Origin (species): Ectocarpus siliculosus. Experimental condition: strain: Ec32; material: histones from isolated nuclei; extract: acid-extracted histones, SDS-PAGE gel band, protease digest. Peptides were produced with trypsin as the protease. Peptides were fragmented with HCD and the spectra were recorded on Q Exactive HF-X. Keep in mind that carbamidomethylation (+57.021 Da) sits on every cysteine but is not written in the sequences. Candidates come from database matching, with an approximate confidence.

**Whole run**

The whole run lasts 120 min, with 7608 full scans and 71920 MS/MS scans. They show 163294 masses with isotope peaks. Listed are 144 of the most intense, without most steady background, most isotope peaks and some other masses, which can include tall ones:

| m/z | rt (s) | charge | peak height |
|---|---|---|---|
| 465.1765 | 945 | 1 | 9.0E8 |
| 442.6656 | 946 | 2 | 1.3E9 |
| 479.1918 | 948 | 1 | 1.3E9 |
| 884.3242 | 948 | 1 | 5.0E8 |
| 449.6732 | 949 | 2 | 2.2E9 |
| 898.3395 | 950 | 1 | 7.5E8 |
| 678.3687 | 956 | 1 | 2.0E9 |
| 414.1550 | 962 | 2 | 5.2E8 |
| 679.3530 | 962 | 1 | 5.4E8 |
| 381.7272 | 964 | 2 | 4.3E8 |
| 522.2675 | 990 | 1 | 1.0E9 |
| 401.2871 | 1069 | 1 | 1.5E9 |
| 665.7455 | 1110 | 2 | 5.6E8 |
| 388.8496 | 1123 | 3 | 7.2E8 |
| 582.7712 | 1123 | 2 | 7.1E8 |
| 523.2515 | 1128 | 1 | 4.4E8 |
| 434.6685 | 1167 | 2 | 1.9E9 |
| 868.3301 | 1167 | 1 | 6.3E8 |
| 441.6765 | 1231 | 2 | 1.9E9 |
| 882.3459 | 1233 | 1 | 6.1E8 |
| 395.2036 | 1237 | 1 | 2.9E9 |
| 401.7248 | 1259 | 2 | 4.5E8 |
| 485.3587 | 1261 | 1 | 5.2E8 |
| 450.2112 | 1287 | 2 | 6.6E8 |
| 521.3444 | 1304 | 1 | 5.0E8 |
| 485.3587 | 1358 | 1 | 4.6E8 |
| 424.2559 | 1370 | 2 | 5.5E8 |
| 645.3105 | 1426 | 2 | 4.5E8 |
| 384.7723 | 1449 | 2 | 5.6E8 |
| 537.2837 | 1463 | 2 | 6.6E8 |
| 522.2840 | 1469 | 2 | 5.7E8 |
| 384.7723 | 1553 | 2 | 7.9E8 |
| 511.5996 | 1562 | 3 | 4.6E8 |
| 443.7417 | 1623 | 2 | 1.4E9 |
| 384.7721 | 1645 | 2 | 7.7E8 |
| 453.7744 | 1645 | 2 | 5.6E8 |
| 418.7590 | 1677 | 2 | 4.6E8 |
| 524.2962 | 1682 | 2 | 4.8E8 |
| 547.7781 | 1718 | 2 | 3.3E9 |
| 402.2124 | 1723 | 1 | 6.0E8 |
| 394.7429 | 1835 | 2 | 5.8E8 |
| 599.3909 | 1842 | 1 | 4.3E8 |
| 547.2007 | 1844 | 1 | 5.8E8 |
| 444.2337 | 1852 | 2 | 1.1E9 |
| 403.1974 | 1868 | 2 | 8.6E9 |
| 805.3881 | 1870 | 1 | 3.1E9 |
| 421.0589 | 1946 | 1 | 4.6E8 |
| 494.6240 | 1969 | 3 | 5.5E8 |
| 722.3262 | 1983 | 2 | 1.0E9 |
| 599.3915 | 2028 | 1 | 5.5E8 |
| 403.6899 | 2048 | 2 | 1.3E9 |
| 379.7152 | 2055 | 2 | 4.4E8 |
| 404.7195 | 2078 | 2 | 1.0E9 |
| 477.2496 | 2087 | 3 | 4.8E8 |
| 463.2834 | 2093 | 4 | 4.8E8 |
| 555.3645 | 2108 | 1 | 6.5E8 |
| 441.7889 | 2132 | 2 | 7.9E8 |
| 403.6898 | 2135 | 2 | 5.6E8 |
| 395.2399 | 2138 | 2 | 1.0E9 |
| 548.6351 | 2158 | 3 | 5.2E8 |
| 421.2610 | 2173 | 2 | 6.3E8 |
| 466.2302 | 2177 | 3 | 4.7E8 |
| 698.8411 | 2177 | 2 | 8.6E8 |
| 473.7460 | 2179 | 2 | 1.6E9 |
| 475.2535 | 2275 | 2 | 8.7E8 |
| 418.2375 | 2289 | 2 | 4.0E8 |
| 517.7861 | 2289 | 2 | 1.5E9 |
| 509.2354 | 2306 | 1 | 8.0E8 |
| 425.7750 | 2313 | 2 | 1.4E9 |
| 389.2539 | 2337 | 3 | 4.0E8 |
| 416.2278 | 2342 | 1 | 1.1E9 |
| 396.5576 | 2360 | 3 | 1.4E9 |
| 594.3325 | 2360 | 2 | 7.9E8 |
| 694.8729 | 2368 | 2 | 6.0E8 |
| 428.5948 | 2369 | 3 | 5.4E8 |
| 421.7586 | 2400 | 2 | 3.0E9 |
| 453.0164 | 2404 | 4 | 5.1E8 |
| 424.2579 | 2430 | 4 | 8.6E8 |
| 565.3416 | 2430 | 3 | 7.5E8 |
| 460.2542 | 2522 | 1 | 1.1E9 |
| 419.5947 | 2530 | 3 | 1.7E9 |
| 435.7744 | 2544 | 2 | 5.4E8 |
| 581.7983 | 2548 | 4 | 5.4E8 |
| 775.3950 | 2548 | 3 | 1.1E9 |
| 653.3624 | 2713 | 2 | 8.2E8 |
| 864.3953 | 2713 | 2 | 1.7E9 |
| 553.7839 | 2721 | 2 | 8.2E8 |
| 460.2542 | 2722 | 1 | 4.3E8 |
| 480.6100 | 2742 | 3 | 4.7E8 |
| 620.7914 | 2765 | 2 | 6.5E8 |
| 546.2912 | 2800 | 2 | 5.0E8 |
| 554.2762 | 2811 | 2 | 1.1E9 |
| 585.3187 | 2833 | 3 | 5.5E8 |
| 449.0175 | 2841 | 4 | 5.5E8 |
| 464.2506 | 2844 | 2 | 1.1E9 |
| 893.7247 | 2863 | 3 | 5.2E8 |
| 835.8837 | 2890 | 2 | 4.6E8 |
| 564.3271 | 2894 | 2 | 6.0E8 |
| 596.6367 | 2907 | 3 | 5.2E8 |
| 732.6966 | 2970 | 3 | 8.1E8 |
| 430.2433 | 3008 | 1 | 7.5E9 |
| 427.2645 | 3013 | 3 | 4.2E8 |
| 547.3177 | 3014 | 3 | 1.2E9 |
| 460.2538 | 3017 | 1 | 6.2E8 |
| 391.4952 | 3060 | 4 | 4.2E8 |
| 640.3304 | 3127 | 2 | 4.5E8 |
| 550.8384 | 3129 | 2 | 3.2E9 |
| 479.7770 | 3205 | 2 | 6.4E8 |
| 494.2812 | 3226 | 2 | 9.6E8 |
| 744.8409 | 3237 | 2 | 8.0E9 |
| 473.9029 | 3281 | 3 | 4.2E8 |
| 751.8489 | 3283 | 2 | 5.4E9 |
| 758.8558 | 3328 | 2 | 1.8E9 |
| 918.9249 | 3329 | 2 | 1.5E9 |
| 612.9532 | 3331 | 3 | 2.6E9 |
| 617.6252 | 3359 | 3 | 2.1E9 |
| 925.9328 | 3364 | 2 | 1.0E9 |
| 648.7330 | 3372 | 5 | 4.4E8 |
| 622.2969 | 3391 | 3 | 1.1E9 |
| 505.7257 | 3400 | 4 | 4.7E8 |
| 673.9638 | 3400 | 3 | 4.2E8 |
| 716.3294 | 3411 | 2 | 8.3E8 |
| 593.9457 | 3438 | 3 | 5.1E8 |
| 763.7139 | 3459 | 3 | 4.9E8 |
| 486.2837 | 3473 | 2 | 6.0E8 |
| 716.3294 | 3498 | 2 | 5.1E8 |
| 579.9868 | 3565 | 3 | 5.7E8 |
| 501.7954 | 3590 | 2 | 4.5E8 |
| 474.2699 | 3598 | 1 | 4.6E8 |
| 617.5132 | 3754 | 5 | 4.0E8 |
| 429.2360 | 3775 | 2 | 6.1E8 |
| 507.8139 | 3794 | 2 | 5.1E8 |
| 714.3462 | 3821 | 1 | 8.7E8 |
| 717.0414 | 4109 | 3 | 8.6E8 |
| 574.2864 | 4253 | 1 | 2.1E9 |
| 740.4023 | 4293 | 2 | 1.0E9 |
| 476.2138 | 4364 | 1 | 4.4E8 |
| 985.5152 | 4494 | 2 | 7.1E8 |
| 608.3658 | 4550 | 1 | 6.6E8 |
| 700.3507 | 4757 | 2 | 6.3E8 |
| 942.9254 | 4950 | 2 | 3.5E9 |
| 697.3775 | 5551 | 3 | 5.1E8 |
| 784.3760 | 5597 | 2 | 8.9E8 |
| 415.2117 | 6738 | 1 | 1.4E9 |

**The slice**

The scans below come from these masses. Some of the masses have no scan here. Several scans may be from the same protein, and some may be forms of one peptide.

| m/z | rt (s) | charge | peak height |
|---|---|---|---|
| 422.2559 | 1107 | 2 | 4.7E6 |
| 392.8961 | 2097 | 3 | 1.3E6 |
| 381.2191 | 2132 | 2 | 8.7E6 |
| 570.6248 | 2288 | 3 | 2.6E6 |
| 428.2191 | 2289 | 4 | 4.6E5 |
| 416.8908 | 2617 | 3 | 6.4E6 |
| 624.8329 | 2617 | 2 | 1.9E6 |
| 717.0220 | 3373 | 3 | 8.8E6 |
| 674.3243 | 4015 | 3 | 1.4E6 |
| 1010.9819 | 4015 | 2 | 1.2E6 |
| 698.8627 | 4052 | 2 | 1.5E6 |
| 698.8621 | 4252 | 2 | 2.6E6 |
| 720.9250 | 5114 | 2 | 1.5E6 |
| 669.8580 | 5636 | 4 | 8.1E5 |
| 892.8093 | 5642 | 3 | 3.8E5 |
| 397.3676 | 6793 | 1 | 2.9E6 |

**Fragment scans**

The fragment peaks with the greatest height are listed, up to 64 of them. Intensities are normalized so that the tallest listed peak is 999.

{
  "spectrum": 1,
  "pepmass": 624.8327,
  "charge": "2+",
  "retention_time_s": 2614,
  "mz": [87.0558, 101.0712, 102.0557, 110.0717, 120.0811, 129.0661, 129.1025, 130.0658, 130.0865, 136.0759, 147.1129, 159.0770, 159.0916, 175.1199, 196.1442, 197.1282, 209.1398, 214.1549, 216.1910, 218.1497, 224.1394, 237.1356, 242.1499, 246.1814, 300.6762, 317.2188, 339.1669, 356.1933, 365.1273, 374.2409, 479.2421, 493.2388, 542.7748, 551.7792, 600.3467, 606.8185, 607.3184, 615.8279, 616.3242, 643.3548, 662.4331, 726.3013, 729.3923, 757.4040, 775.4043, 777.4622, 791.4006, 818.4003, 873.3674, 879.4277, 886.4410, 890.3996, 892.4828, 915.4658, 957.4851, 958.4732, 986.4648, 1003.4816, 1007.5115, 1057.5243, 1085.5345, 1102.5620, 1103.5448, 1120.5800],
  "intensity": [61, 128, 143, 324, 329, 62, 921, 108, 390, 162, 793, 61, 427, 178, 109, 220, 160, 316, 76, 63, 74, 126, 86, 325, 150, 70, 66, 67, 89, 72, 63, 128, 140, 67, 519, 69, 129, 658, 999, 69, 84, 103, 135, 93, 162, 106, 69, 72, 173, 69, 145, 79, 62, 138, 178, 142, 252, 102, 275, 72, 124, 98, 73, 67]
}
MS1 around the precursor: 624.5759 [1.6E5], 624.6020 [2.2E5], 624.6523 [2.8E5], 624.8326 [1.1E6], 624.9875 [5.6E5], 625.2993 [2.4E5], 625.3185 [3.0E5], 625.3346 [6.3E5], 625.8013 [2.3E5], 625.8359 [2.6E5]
Candidates: {"QLDDDRFIVK": "very high"}
Protein: AAA+ ATPase domain-containing protein (Esi_0098_0041, D7G9F8)
What each peak is: 101.0712 a1, 120.0811 imm F, 129.1025 y1-H2O, 130.0865 y1-NH3, 147.1129 y1, 214.1549 a2, 224.1394 b2-H2O, 242.1499 b2, 246.1814 y2, 339.1669 b3-H2O, 493.2388 b8-H2O^2, 542.7748 b9-H2O^2, 551.7792 b9^2, 615.8279 p-H2O^2, 616.3242 p-NH3^2, 662.4331 y5, 726.3013 b6-NH3, 777.4622 y6, 873.3674 b7-NH3, 890.3996 b7, 892.4828 y7, 986.4648 b8-NH3, 1003.4816 b8, 1007.5115 y8, 1085.5345 b9-NH3, 1102.5620 b9

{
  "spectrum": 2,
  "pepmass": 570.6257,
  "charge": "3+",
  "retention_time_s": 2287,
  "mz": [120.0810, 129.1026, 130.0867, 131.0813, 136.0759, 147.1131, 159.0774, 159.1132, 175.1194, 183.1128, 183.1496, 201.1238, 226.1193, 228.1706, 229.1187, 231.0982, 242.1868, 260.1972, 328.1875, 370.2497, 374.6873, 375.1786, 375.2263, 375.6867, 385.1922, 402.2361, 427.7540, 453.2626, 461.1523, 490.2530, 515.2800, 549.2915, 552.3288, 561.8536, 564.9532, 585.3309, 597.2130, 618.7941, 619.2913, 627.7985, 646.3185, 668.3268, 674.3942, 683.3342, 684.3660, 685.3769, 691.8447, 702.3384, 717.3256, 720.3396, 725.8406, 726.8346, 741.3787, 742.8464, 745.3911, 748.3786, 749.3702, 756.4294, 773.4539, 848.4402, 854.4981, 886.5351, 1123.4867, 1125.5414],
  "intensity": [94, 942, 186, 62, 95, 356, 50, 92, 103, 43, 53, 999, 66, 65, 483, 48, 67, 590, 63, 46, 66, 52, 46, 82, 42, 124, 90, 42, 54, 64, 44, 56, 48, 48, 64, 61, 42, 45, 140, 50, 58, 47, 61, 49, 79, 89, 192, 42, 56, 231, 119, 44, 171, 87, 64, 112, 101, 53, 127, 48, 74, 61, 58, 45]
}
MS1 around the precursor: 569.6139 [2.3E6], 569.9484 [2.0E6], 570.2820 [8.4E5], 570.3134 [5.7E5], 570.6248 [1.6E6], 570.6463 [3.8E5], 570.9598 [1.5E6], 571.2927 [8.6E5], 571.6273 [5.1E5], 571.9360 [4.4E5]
Candidates: {"DLVKEYNKTEDDLK": "very high"}
Protein: AAA+ ATPase domain-containing protein (Esi_0098_0041, D7G9F8)
What each peak is: 129.1026 y1-H2O, 130.0867 y1-NH3, 136.0759 imm Y, 147.1131 y1, 201.1238 a2, 228.1706 internal VK, 229.1187 b2, 231.0982 internal TE, 242.1868 y2-H2O, 260.1972 y2, 328.1875 b3, 375.2263 y3, 461.1523 internal TEDD, 490.2530 y4, 564.9532 p-NH3^3, 585.3309 b5, 618.7941 y10-H2O^2, 619.2913 y5, 627.7985 y10^2, 668.3268 b11^2, 683.3342 y11-NH3^2, 691.8447 y11^2, 702.3384 y6-H2O, 717.3256 b12-NH3^2, 720.3396 y6, 725.8406 b12^2, 741.3787 y12^2, 748.3786 b6, 848.4402 y7, 1125.5414 y9

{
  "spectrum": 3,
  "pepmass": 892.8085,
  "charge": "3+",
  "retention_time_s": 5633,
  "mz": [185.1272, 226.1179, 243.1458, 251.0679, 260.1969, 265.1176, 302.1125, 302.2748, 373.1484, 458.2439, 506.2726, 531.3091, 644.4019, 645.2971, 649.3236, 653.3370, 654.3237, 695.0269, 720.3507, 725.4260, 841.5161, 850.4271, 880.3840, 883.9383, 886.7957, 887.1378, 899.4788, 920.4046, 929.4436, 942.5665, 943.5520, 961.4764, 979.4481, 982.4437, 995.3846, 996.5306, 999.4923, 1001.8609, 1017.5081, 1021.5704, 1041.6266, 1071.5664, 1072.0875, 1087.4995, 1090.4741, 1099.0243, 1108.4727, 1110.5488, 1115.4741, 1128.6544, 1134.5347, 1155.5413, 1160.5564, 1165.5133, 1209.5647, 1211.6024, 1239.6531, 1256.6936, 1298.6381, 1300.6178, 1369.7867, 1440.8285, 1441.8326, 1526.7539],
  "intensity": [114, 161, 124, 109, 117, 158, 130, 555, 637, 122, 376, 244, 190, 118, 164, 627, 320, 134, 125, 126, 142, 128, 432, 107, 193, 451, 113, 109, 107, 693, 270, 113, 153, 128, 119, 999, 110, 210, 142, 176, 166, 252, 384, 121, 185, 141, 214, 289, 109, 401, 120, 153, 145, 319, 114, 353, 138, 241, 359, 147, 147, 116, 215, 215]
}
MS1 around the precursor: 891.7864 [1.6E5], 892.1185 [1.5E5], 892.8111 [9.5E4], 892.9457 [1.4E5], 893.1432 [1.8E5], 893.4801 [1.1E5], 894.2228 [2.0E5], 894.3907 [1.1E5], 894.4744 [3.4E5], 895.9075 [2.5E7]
Candidates: {"EYNKTEDDLKALQSVGQIIGDVLK": "very high"}
Protein: AAA+ ATPase domain-containing protein (Esi_0098_0041, D7G9F8)
What each peak is: 260.1969 y2, 265.1176 a2, 531.3091 y5, 644.4019 y6, 645.2971 b11-H2O^2, 841.5161 y16^2, 880.3840 b7, 886.7957 p-H2O^3, 887.1378 p-NH3^3, 942.5665 y9, 995.3846 b8, 1041.6266 y10, 1071.5664 y20^2, 1090.4741 b9-H2O, 1108.4727 b9, 1128.6544 y11, 1256.6936 y12, 1369.7867 y13, 1440.8285 y14

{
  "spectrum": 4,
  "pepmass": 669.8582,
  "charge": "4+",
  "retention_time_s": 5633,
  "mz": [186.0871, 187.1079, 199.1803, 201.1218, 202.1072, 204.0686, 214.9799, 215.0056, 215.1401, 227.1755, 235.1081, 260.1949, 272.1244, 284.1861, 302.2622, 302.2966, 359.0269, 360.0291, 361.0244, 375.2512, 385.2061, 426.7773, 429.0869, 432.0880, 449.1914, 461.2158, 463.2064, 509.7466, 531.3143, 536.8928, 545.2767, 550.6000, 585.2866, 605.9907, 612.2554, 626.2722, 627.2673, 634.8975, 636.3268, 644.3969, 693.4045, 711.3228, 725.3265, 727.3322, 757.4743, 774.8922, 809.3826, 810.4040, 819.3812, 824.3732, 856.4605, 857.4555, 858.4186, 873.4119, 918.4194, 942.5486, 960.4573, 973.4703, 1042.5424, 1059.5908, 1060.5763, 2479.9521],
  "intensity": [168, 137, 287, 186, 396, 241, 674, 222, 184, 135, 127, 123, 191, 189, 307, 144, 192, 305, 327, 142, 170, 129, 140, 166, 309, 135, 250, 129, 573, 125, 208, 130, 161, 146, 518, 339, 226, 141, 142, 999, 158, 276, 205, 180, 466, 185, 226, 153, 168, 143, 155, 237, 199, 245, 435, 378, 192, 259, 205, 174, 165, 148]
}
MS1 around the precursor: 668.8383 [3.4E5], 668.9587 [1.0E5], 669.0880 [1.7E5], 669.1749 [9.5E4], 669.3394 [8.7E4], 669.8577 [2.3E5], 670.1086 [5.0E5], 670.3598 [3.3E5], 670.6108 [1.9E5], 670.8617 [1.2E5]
The same neutral mass as scan 3, in a different charge state and at about the same time. Recurring here: that scan's y2, y5, y6 and y9.
Candidates: {"EYNKTEDDLKALQSVGQIIGDVLK": "high"}
Protein: AAA+ ATPase domain-containing protein (Esi_0098_0041, D7G9F8)
What each peak is: 260.1949 y2, 272.1244 internal GDV, 385.2061 internal IGDV, 531.3143 y5, 644.3969 y6, 757.4743 y7, 774.8922 b13^2, 809.3826 b14-H2O^2, 942.5486 y9, 960.4573 b17^2

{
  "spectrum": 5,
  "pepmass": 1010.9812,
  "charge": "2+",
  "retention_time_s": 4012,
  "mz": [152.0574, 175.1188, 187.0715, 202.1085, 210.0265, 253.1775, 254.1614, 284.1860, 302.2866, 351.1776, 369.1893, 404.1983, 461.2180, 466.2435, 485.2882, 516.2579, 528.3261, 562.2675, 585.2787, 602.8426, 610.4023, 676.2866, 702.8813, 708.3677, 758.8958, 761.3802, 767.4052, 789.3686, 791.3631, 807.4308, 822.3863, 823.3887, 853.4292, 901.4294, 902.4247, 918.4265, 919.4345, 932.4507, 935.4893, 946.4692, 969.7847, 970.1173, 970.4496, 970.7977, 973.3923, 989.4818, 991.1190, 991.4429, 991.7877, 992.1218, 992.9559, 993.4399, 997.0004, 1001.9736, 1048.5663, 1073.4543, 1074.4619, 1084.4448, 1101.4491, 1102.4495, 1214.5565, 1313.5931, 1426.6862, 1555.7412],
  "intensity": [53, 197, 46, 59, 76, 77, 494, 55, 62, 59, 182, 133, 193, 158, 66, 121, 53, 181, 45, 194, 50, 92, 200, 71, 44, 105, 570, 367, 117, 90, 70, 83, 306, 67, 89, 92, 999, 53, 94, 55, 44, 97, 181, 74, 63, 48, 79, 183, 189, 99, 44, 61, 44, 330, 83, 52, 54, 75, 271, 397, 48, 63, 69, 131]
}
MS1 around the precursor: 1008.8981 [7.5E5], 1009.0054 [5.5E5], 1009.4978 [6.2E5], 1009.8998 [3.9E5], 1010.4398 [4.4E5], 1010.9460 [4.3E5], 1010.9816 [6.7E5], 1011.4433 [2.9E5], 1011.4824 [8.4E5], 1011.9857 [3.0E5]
Candidates: {"[Acetyl]-SGEGDEAERLQVLEQYR": "very high"}
Protein: AAA+ ATPase domain-containing protein (Esi_0098_0041, D7G9F8)
What each peak is: 175.1188 y1, 187.0715 b2, 466.2435 y3, 602.8426 y9^2, 702.8813 y11^2, 708.3677 y5, 758.8958 y12-NH3^2, 767.4052 y12^2, 807.4308 y6, 853.4292 y14^2, 935.4893 y7, 946.4692 y16^2, 973.3923 b9, 1001.9736 p-H2O^2, 1048.5663 y8, 1313.5931 b12, 1426.6862 b13, 1555.7412 b14

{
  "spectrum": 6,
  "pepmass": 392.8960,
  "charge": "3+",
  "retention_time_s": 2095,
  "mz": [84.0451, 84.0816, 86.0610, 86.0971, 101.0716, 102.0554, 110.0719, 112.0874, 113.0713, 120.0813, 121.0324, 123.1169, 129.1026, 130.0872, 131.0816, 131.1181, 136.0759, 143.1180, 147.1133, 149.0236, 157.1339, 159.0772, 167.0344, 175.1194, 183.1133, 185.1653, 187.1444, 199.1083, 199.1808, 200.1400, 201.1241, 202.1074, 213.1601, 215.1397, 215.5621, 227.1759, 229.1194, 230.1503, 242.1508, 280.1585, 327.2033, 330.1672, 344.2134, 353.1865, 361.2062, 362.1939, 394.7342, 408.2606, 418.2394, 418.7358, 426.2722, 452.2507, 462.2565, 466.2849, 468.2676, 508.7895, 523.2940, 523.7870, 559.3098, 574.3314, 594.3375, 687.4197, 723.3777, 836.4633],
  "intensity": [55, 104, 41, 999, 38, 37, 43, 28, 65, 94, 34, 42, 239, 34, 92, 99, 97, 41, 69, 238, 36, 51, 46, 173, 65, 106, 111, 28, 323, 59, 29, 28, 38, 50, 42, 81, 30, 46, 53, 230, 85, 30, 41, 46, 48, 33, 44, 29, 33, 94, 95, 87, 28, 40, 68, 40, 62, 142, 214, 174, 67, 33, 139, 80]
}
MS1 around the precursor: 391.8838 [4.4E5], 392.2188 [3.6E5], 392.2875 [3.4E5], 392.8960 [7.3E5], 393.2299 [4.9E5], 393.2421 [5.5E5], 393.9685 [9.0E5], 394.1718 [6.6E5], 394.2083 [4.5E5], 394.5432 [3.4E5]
Candidates: {"LQVLEQYRK": "very high"}
Protein: AAA+ ATPase domain-containing protein (Esi_0098_0041, D7G9F8)
What each peak is: 84.0451 imm E-H2O, 84.0816 imm K-NH3, 86.0971 imm L/I, 101.0716 imm Q, 102.0554 imm E, 112.0874 imm R-NH3, 129.1026 y1-H2O, 130.0872 y1-NH3, 136.0759 imm Y, 147.1133 y1, 242.1508 b2, 353.1865 y5-H2O^2, 362.1939 y5^2, 418.7358 y6^2, 468.2676 y7^2, 523.2940 y8-H2O^2, 523.7870 y8-NH3^2, 594.3375 y4, 723.3777 y5, 836.4633 y6

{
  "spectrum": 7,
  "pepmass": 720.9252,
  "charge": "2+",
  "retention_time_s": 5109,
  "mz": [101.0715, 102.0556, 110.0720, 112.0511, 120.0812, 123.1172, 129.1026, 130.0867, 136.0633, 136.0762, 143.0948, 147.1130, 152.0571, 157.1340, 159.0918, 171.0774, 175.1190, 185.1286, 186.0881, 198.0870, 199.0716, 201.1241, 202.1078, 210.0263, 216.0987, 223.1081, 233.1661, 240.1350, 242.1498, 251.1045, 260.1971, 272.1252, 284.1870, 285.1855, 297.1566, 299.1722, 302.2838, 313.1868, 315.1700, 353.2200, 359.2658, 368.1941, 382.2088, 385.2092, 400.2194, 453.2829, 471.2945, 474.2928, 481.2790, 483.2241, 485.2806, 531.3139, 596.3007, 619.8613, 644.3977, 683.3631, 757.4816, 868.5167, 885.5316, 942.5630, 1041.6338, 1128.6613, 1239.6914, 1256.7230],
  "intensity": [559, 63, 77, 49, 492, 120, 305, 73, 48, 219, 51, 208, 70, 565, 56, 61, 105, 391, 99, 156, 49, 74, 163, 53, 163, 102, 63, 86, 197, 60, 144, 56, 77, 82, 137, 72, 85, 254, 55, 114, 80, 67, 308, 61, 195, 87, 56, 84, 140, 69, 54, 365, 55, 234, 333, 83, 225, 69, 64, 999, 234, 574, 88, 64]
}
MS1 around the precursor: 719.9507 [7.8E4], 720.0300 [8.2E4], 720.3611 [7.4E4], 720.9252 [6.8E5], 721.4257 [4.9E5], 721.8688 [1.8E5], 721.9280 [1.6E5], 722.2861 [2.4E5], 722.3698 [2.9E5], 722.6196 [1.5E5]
Against scan 3, the neutral mass is about 1235.57 Da lighter. Recurring here: that scan's y2, y5, y6, y9, y10 and y11.
Candidates: {"ALQSVGQIIGDVLK": "very high"}
Protein: AAA+ ATPase domain-containing protein (Esi_0098_0041, D7G9F8)
What each peak is: 101.0715 imm Q, 129.1026 y1-H2O, 130.0867 y1-NH3, 147.1130 y1, 157.1340 a2, 185.1286 b2, 186.0881 internal GQ, 198.0870 internal QS-H2O, 216.0987 internal QS, 242.1498 internal LQ, 260.1971 y2, 272.1252 internal GDV, 299.1722 internal GQI, 313.1868 b3, 359.2658 y3, 382.2088 b4-H2O, 385.2092 internal IGDV, 400.2194 b4, 474.2928 y4, 481.2790 b5-H2O, 531.3139 y5, 619.8613 y12-H2O^2, 644.3977 y6, 757.4816 y7, 868.5167 y8-NH3, 942.5630 y9, 1041.6338 y10, 1128.6613 y11, 1239.6914 y12-NH3, 1256.7230 y12

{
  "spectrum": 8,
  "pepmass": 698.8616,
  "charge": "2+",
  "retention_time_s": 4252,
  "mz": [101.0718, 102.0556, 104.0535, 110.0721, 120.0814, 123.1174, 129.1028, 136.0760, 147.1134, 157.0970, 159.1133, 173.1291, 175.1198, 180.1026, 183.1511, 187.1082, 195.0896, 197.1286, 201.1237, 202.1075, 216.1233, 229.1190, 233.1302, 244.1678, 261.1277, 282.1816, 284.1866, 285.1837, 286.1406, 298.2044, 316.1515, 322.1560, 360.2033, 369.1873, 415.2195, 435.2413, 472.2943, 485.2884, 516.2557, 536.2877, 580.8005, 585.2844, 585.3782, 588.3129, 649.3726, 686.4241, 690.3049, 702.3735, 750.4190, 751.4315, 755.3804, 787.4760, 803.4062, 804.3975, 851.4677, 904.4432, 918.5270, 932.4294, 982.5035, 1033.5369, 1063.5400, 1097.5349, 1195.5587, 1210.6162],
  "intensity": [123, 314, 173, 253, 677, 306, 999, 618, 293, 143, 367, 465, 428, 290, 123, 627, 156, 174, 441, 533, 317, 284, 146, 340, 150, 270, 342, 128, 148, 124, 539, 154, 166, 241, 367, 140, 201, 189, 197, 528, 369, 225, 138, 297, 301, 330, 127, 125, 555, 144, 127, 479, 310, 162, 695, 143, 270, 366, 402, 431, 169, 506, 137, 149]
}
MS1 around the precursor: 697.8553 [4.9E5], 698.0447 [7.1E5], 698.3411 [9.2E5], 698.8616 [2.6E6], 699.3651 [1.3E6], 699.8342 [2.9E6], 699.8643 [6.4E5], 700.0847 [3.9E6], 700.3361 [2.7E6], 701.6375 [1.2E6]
Candidates: {"VSLDMTTLTIM[Oxidation]R": "very high"}
Protein: AAA+ ATPase domain-containing protein (Esi_0098_0041, D7G9F8)
What each peak is: 104.0535 imm M, 159.1133 a2, 175.1198 y1, 187.1082 b2, 282.1816 b3-H2O, 316.1515 internal SLD, 322.1560 y2, 415.2195 b4, 435.2413 y3, 536.2877 y4, 649.3726 y5, 686.4241 y6-CH4SO, 750.4190 y6, 851.4677 y7, 982.5035 y8, 1033.5369 y9-CH4SO, 1097.5349 y9, 1210.6162 y10

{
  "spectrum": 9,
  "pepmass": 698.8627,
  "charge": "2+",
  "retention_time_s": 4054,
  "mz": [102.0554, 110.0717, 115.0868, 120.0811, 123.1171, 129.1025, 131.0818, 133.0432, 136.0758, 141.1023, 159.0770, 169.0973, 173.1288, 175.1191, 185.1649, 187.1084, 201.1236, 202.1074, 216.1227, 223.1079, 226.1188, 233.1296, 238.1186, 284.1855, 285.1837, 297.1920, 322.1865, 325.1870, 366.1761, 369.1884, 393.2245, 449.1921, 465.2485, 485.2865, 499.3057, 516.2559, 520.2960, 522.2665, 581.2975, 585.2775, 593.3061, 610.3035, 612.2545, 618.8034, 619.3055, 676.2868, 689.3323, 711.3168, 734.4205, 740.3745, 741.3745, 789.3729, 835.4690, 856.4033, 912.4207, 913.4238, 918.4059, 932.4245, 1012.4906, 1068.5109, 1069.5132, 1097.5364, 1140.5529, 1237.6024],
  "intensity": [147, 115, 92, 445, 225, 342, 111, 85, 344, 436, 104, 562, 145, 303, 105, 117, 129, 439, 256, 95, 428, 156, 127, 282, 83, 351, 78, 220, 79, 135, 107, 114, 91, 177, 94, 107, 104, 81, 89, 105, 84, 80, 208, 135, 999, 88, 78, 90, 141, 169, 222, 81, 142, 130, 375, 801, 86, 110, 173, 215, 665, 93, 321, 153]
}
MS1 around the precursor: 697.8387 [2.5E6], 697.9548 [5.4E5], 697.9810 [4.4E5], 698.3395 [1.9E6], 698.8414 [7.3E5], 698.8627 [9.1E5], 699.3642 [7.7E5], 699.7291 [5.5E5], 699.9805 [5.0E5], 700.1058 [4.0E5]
The same precursor as scan 8, but 3 min earlier. A modification may sit on another residue here, which would move the fragments between the two sites. Shared peaks include that scan's b2, y1 and y9.
Candidates: {"VSLDM[Oxidation]TTLTIMR": "high"}
Protein: AAA+ ATPase domain-containing protein (Esi_0098_0041, D7G9F8)
What each peak is: 169.0973 b2-H2O, 175.1191 y1, 187.1084 b2, 520.2960 y4, 734.4205 y6, 835.4690 y7, 1097.5364 y9
Likely co-fragmented peptide: GTPAGVGDFAEAFR, 2+, precursor 697.84. Ions: 159.0770 b2, 322.1865 y2, 393.2245 y3, 522.2665 y4, 593.3061 y5, 740.3745 y6, 912.4207 y8, 1068.5109 y10

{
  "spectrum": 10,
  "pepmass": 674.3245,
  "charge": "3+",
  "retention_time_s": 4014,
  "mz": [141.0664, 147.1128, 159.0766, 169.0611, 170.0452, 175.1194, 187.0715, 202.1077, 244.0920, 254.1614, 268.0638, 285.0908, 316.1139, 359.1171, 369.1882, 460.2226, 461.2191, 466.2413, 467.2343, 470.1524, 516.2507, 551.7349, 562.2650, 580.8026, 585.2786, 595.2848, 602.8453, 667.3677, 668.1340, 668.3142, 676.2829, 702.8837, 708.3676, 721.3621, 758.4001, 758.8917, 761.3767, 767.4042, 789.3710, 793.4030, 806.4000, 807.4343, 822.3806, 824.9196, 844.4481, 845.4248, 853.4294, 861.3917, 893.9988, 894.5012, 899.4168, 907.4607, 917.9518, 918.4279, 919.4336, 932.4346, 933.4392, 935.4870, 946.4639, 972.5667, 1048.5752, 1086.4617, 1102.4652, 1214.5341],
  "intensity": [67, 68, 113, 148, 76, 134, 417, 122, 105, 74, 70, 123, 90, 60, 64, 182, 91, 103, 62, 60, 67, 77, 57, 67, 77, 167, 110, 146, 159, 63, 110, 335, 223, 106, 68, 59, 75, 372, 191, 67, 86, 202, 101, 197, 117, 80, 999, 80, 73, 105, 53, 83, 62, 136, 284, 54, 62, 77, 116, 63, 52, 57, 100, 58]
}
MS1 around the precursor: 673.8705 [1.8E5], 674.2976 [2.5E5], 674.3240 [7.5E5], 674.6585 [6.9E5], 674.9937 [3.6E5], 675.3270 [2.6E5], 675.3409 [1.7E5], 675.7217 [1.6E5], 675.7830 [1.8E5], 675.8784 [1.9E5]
Same neutral mass as scan 5, in a different charge state and at about the same time. Shared peaks include that scan's y6, y7, y8, y9^2, y11^2, y12^2, y14^2 and y16^2.
Candidates: {"[Acetyl]-SGEGDEAERLQVLEQYR": "very high"}
Protein: AAA+ ATPase domain-containing protein (Esi_0098_0041, D7G9F8)
What each peak is: 159.0766 a2, 169.0611 b2-H2O, 175.1194 y1, 187.0715 b2, 244.0920 internal GEG, 316.1139 b3, 359.1171 internal GEGD, 466.2413 y3, 470.1524 b5-H2O, 595.2848 y4, 602.8453 y9^2, 667.3677 y10^2, 668.3142 p-H2O^3, 702.8837 y11^2, 708.3676 y5, 758.4001 y12-H2O^2, 758.8917 y12-NH3^2, 767.4042 y12^2, 807.4343 y6, 824.9196 y13^2, 853.4294 y14^2, 917.9518 y15^2, 935.4870 y7, 946.4639 y16^2, 1048.5752 y8, 1086.4617 b10, 1214.5341 b11

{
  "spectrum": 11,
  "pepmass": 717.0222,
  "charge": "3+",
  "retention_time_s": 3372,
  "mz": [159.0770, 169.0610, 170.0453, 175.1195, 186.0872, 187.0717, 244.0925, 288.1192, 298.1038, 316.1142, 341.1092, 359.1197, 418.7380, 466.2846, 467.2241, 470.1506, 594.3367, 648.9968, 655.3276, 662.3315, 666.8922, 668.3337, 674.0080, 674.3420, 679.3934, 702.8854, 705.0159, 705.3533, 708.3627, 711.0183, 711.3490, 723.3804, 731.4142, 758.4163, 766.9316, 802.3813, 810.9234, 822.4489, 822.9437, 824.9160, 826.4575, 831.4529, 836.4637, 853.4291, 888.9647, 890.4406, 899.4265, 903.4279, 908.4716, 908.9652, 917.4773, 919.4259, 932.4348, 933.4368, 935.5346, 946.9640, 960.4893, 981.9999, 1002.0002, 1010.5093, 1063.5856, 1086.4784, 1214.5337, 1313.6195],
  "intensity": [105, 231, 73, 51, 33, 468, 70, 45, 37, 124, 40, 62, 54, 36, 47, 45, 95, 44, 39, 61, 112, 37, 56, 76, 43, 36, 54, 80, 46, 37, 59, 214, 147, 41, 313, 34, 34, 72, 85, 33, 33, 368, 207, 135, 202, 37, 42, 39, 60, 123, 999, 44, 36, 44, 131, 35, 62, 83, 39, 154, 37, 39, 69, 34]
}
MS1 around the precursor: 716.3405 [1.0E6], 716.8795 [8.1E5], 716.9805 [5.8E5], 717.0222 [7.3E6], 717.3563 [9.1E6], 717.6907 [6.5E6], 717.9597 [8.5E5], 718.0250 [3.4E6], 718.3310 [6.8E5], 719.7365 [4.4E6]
Against scan 10, the neutral mass is about 128.09 Da heavier. Recurring here: that scan's b2, b3, b10 and b11. Moved by the same mass: that scan's y3 to 594.3367 (y4 here), y4 to 723.3804 (y5 here), y5 to 836.4637 (y6 here), y6 to 935.5346 (y7 here), y7 to 1063.5856 (y8 here).
Candidates: {"[Acetyl]-SGEGDEAERLQVLEQYRK": "very high"}
Protein: AAA+ ATPase domain-containing protein (Esi_0098_0041, D7G9F8)
What each peak is: 159.0770 a2, 169.0610 b2-H2O, 187.0717 b2, 244.0925 internal GEG, 288.1192 a3, 298.1038 b3-H2O, 316.1142 b3, 359.1197 internal GEGD, 418.7380 y6^2, 470.1506 b5-H2O, 594.3367 y4, 666.8922 y10^2, 674.0080 y17^3, 674.3420 y17^3 13C, 711.0183 p-H2O^3, 711.3490 p-NH3^3, 723.3804 y5, 731.4142 y11^2, 758.4163 y12-NH3^2, 766.9316 y12^2, 822.4489 y13-H2O^2, 822.9437 y13-NH3^2, 831.4529 y13^2, 836.4637 y6, 888.9647 y14^2, 908.4716 y15-H2O^2, 908.9652 y15-NH3^2, 917.4773 y15^2, 935.5346 y7, 981.9999 y16^2, 1002.0002 y17-NH3^2, 1010.5093 y17^2, 1063.5856 y8, 1086.4784 b10, 1214.5337 b11

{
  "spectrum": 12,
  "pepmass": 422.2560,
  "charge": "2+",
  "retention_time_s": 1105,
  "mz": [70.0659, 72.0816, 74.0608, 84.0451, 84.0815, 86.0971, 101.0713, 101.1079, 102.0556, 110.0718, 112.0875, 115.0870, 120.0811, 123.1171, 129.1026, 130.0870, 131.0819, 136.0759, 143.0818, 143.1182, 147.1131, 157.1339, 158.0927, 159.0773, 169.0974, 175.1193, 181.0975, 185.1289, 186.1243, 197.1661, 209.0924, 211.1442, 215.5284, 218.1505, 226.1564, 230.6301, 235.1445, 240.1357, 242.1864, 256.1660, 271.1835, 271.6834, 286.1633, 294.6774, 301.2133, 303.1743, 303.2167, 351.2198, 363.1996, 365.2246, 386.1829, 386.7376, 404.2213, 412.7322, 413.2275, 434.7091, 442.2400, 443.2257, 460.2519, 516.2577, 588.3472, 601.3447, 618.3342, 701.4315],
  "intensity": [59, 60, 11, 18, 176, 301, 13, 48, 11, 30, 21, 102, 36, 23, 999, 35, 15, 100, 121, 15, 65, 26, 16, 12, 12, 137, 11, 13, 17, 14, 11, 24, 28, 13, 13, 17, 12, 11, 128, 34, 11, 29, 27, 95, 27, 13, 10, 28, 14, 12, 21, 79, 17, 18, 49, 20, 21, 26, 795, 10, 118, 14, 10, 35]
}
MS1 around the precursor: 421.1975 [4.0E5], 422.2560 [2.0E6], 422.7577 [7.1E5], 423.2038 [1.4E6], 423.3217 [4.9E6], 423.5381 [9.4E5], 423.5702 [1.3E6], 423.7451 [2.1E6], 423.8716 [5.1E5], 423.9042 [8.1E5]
Candidates: {"AALKPSTR": "very high"}
Protein: AAA+ ATPase domain-containing protein (Esi_0098_0041, D7G9F8)
What each peak is: 70.0659 imm P, 74.0608 imm T, 84.0815 imm K-NH3, 86.0971 imm L/I, 101.1079 imm K, 112.0875 imm R-NH3, 115.0870 a2, 143.0818 b2, 157.1339 internal AL-CO, 158.0927 y1-NH3, 175.1193 y1, 185.1289 internal AL, 226.1564 internal KP, 230.6301 y4^2, 242.1864 internal LK, 256.1660 b3, 286.1633 y5-NH3^2, 294.6774 y5^2, 351.2198 y6^2, 363.1996 y3, 386.7376 y7^2, 442.2400 y4-H2O, 443.2257 y4-NH3, 460.2519 y4, 588.3472 y5, 701.4315 y6

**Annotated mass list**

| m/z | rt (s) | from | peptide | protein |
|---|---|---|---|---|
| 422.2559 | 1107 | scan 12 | AALKPSTR | AAA+ ATPase domain-containing protein (D7G9F8) |
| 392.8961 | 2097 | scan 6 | LQVLEQYRK | AAA+ ATPase domain-containing protein (D7G9F8) |
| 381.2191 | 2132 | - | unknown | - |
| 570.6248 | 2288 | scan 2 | DLVKEYNKTEDDLK | AAA+ ATPase domain-containing protein (D7G9F8) |
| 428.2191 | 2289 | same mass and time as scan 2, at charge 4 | DLVKEYNKTEDDLK | AAA+ ATPase domain-containing protein (D7G9F8) |
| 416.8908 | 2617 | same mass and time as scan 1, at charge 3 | QLDDDRFIVK | AAA+ ATPase domain-containing protein (D7G9F8) |
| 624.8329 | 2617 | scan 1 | QLDDDRFIVK | AAA+ ATPase domain-containing protein (D7G9F8) |
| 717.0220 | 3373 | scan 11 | [Acetyl]-SGEGDEAERLQVLEQYRK | AAA+ ATPase domain-containing protein (D7G9F8) |
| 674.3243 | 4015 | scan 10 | [Acetyl]-SGEGDEAERLQVLEQYR | AAA+ ATPase domain-containing protein (D7G9F8) |
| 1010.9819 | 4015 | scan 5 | [Acetyl]-SGEGDEAERLQVLEQYR | AAA+ ATPase domain-containing protein (D7G9F8) |
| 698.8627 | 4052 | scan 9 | VSLDM[Oxidation]TTLTIMR | AAA+ ATPase domain-containing protein (D7G9F8) |
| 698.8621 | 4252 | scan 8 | VSLDMTTLTIM[Oxidation]R | AAA+ ATPase domain-containing protein (D7G9F8) |
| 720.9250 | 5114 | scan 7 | ALQSVGQIIGDVLK | AAA+ ATPase domain-containing protein (D7G9F8) |
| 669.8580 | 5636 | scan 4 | EYNKTEDDLKALQSVGQIIGDVLK | AAA+ ATPase domain-containing protein (D7G9F8) |
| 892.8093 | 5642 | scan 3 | EYNKTEDDLKALQSVGQIIGDVLK | AAA+ ATPase domain-containing protein (D7G9F8) |
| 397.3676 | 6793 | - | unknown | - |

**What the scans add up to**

- Scans 1, 2, 3, 4, 5, 6, 7, 8, 9, 10, 11 and 12: 9 peptides of AAA+ ATPase domain-containing protein (Esi_0098_0041, D7G9F8). These scans cover residues 2-19, 40-77 and 95-114 of its 394 residues.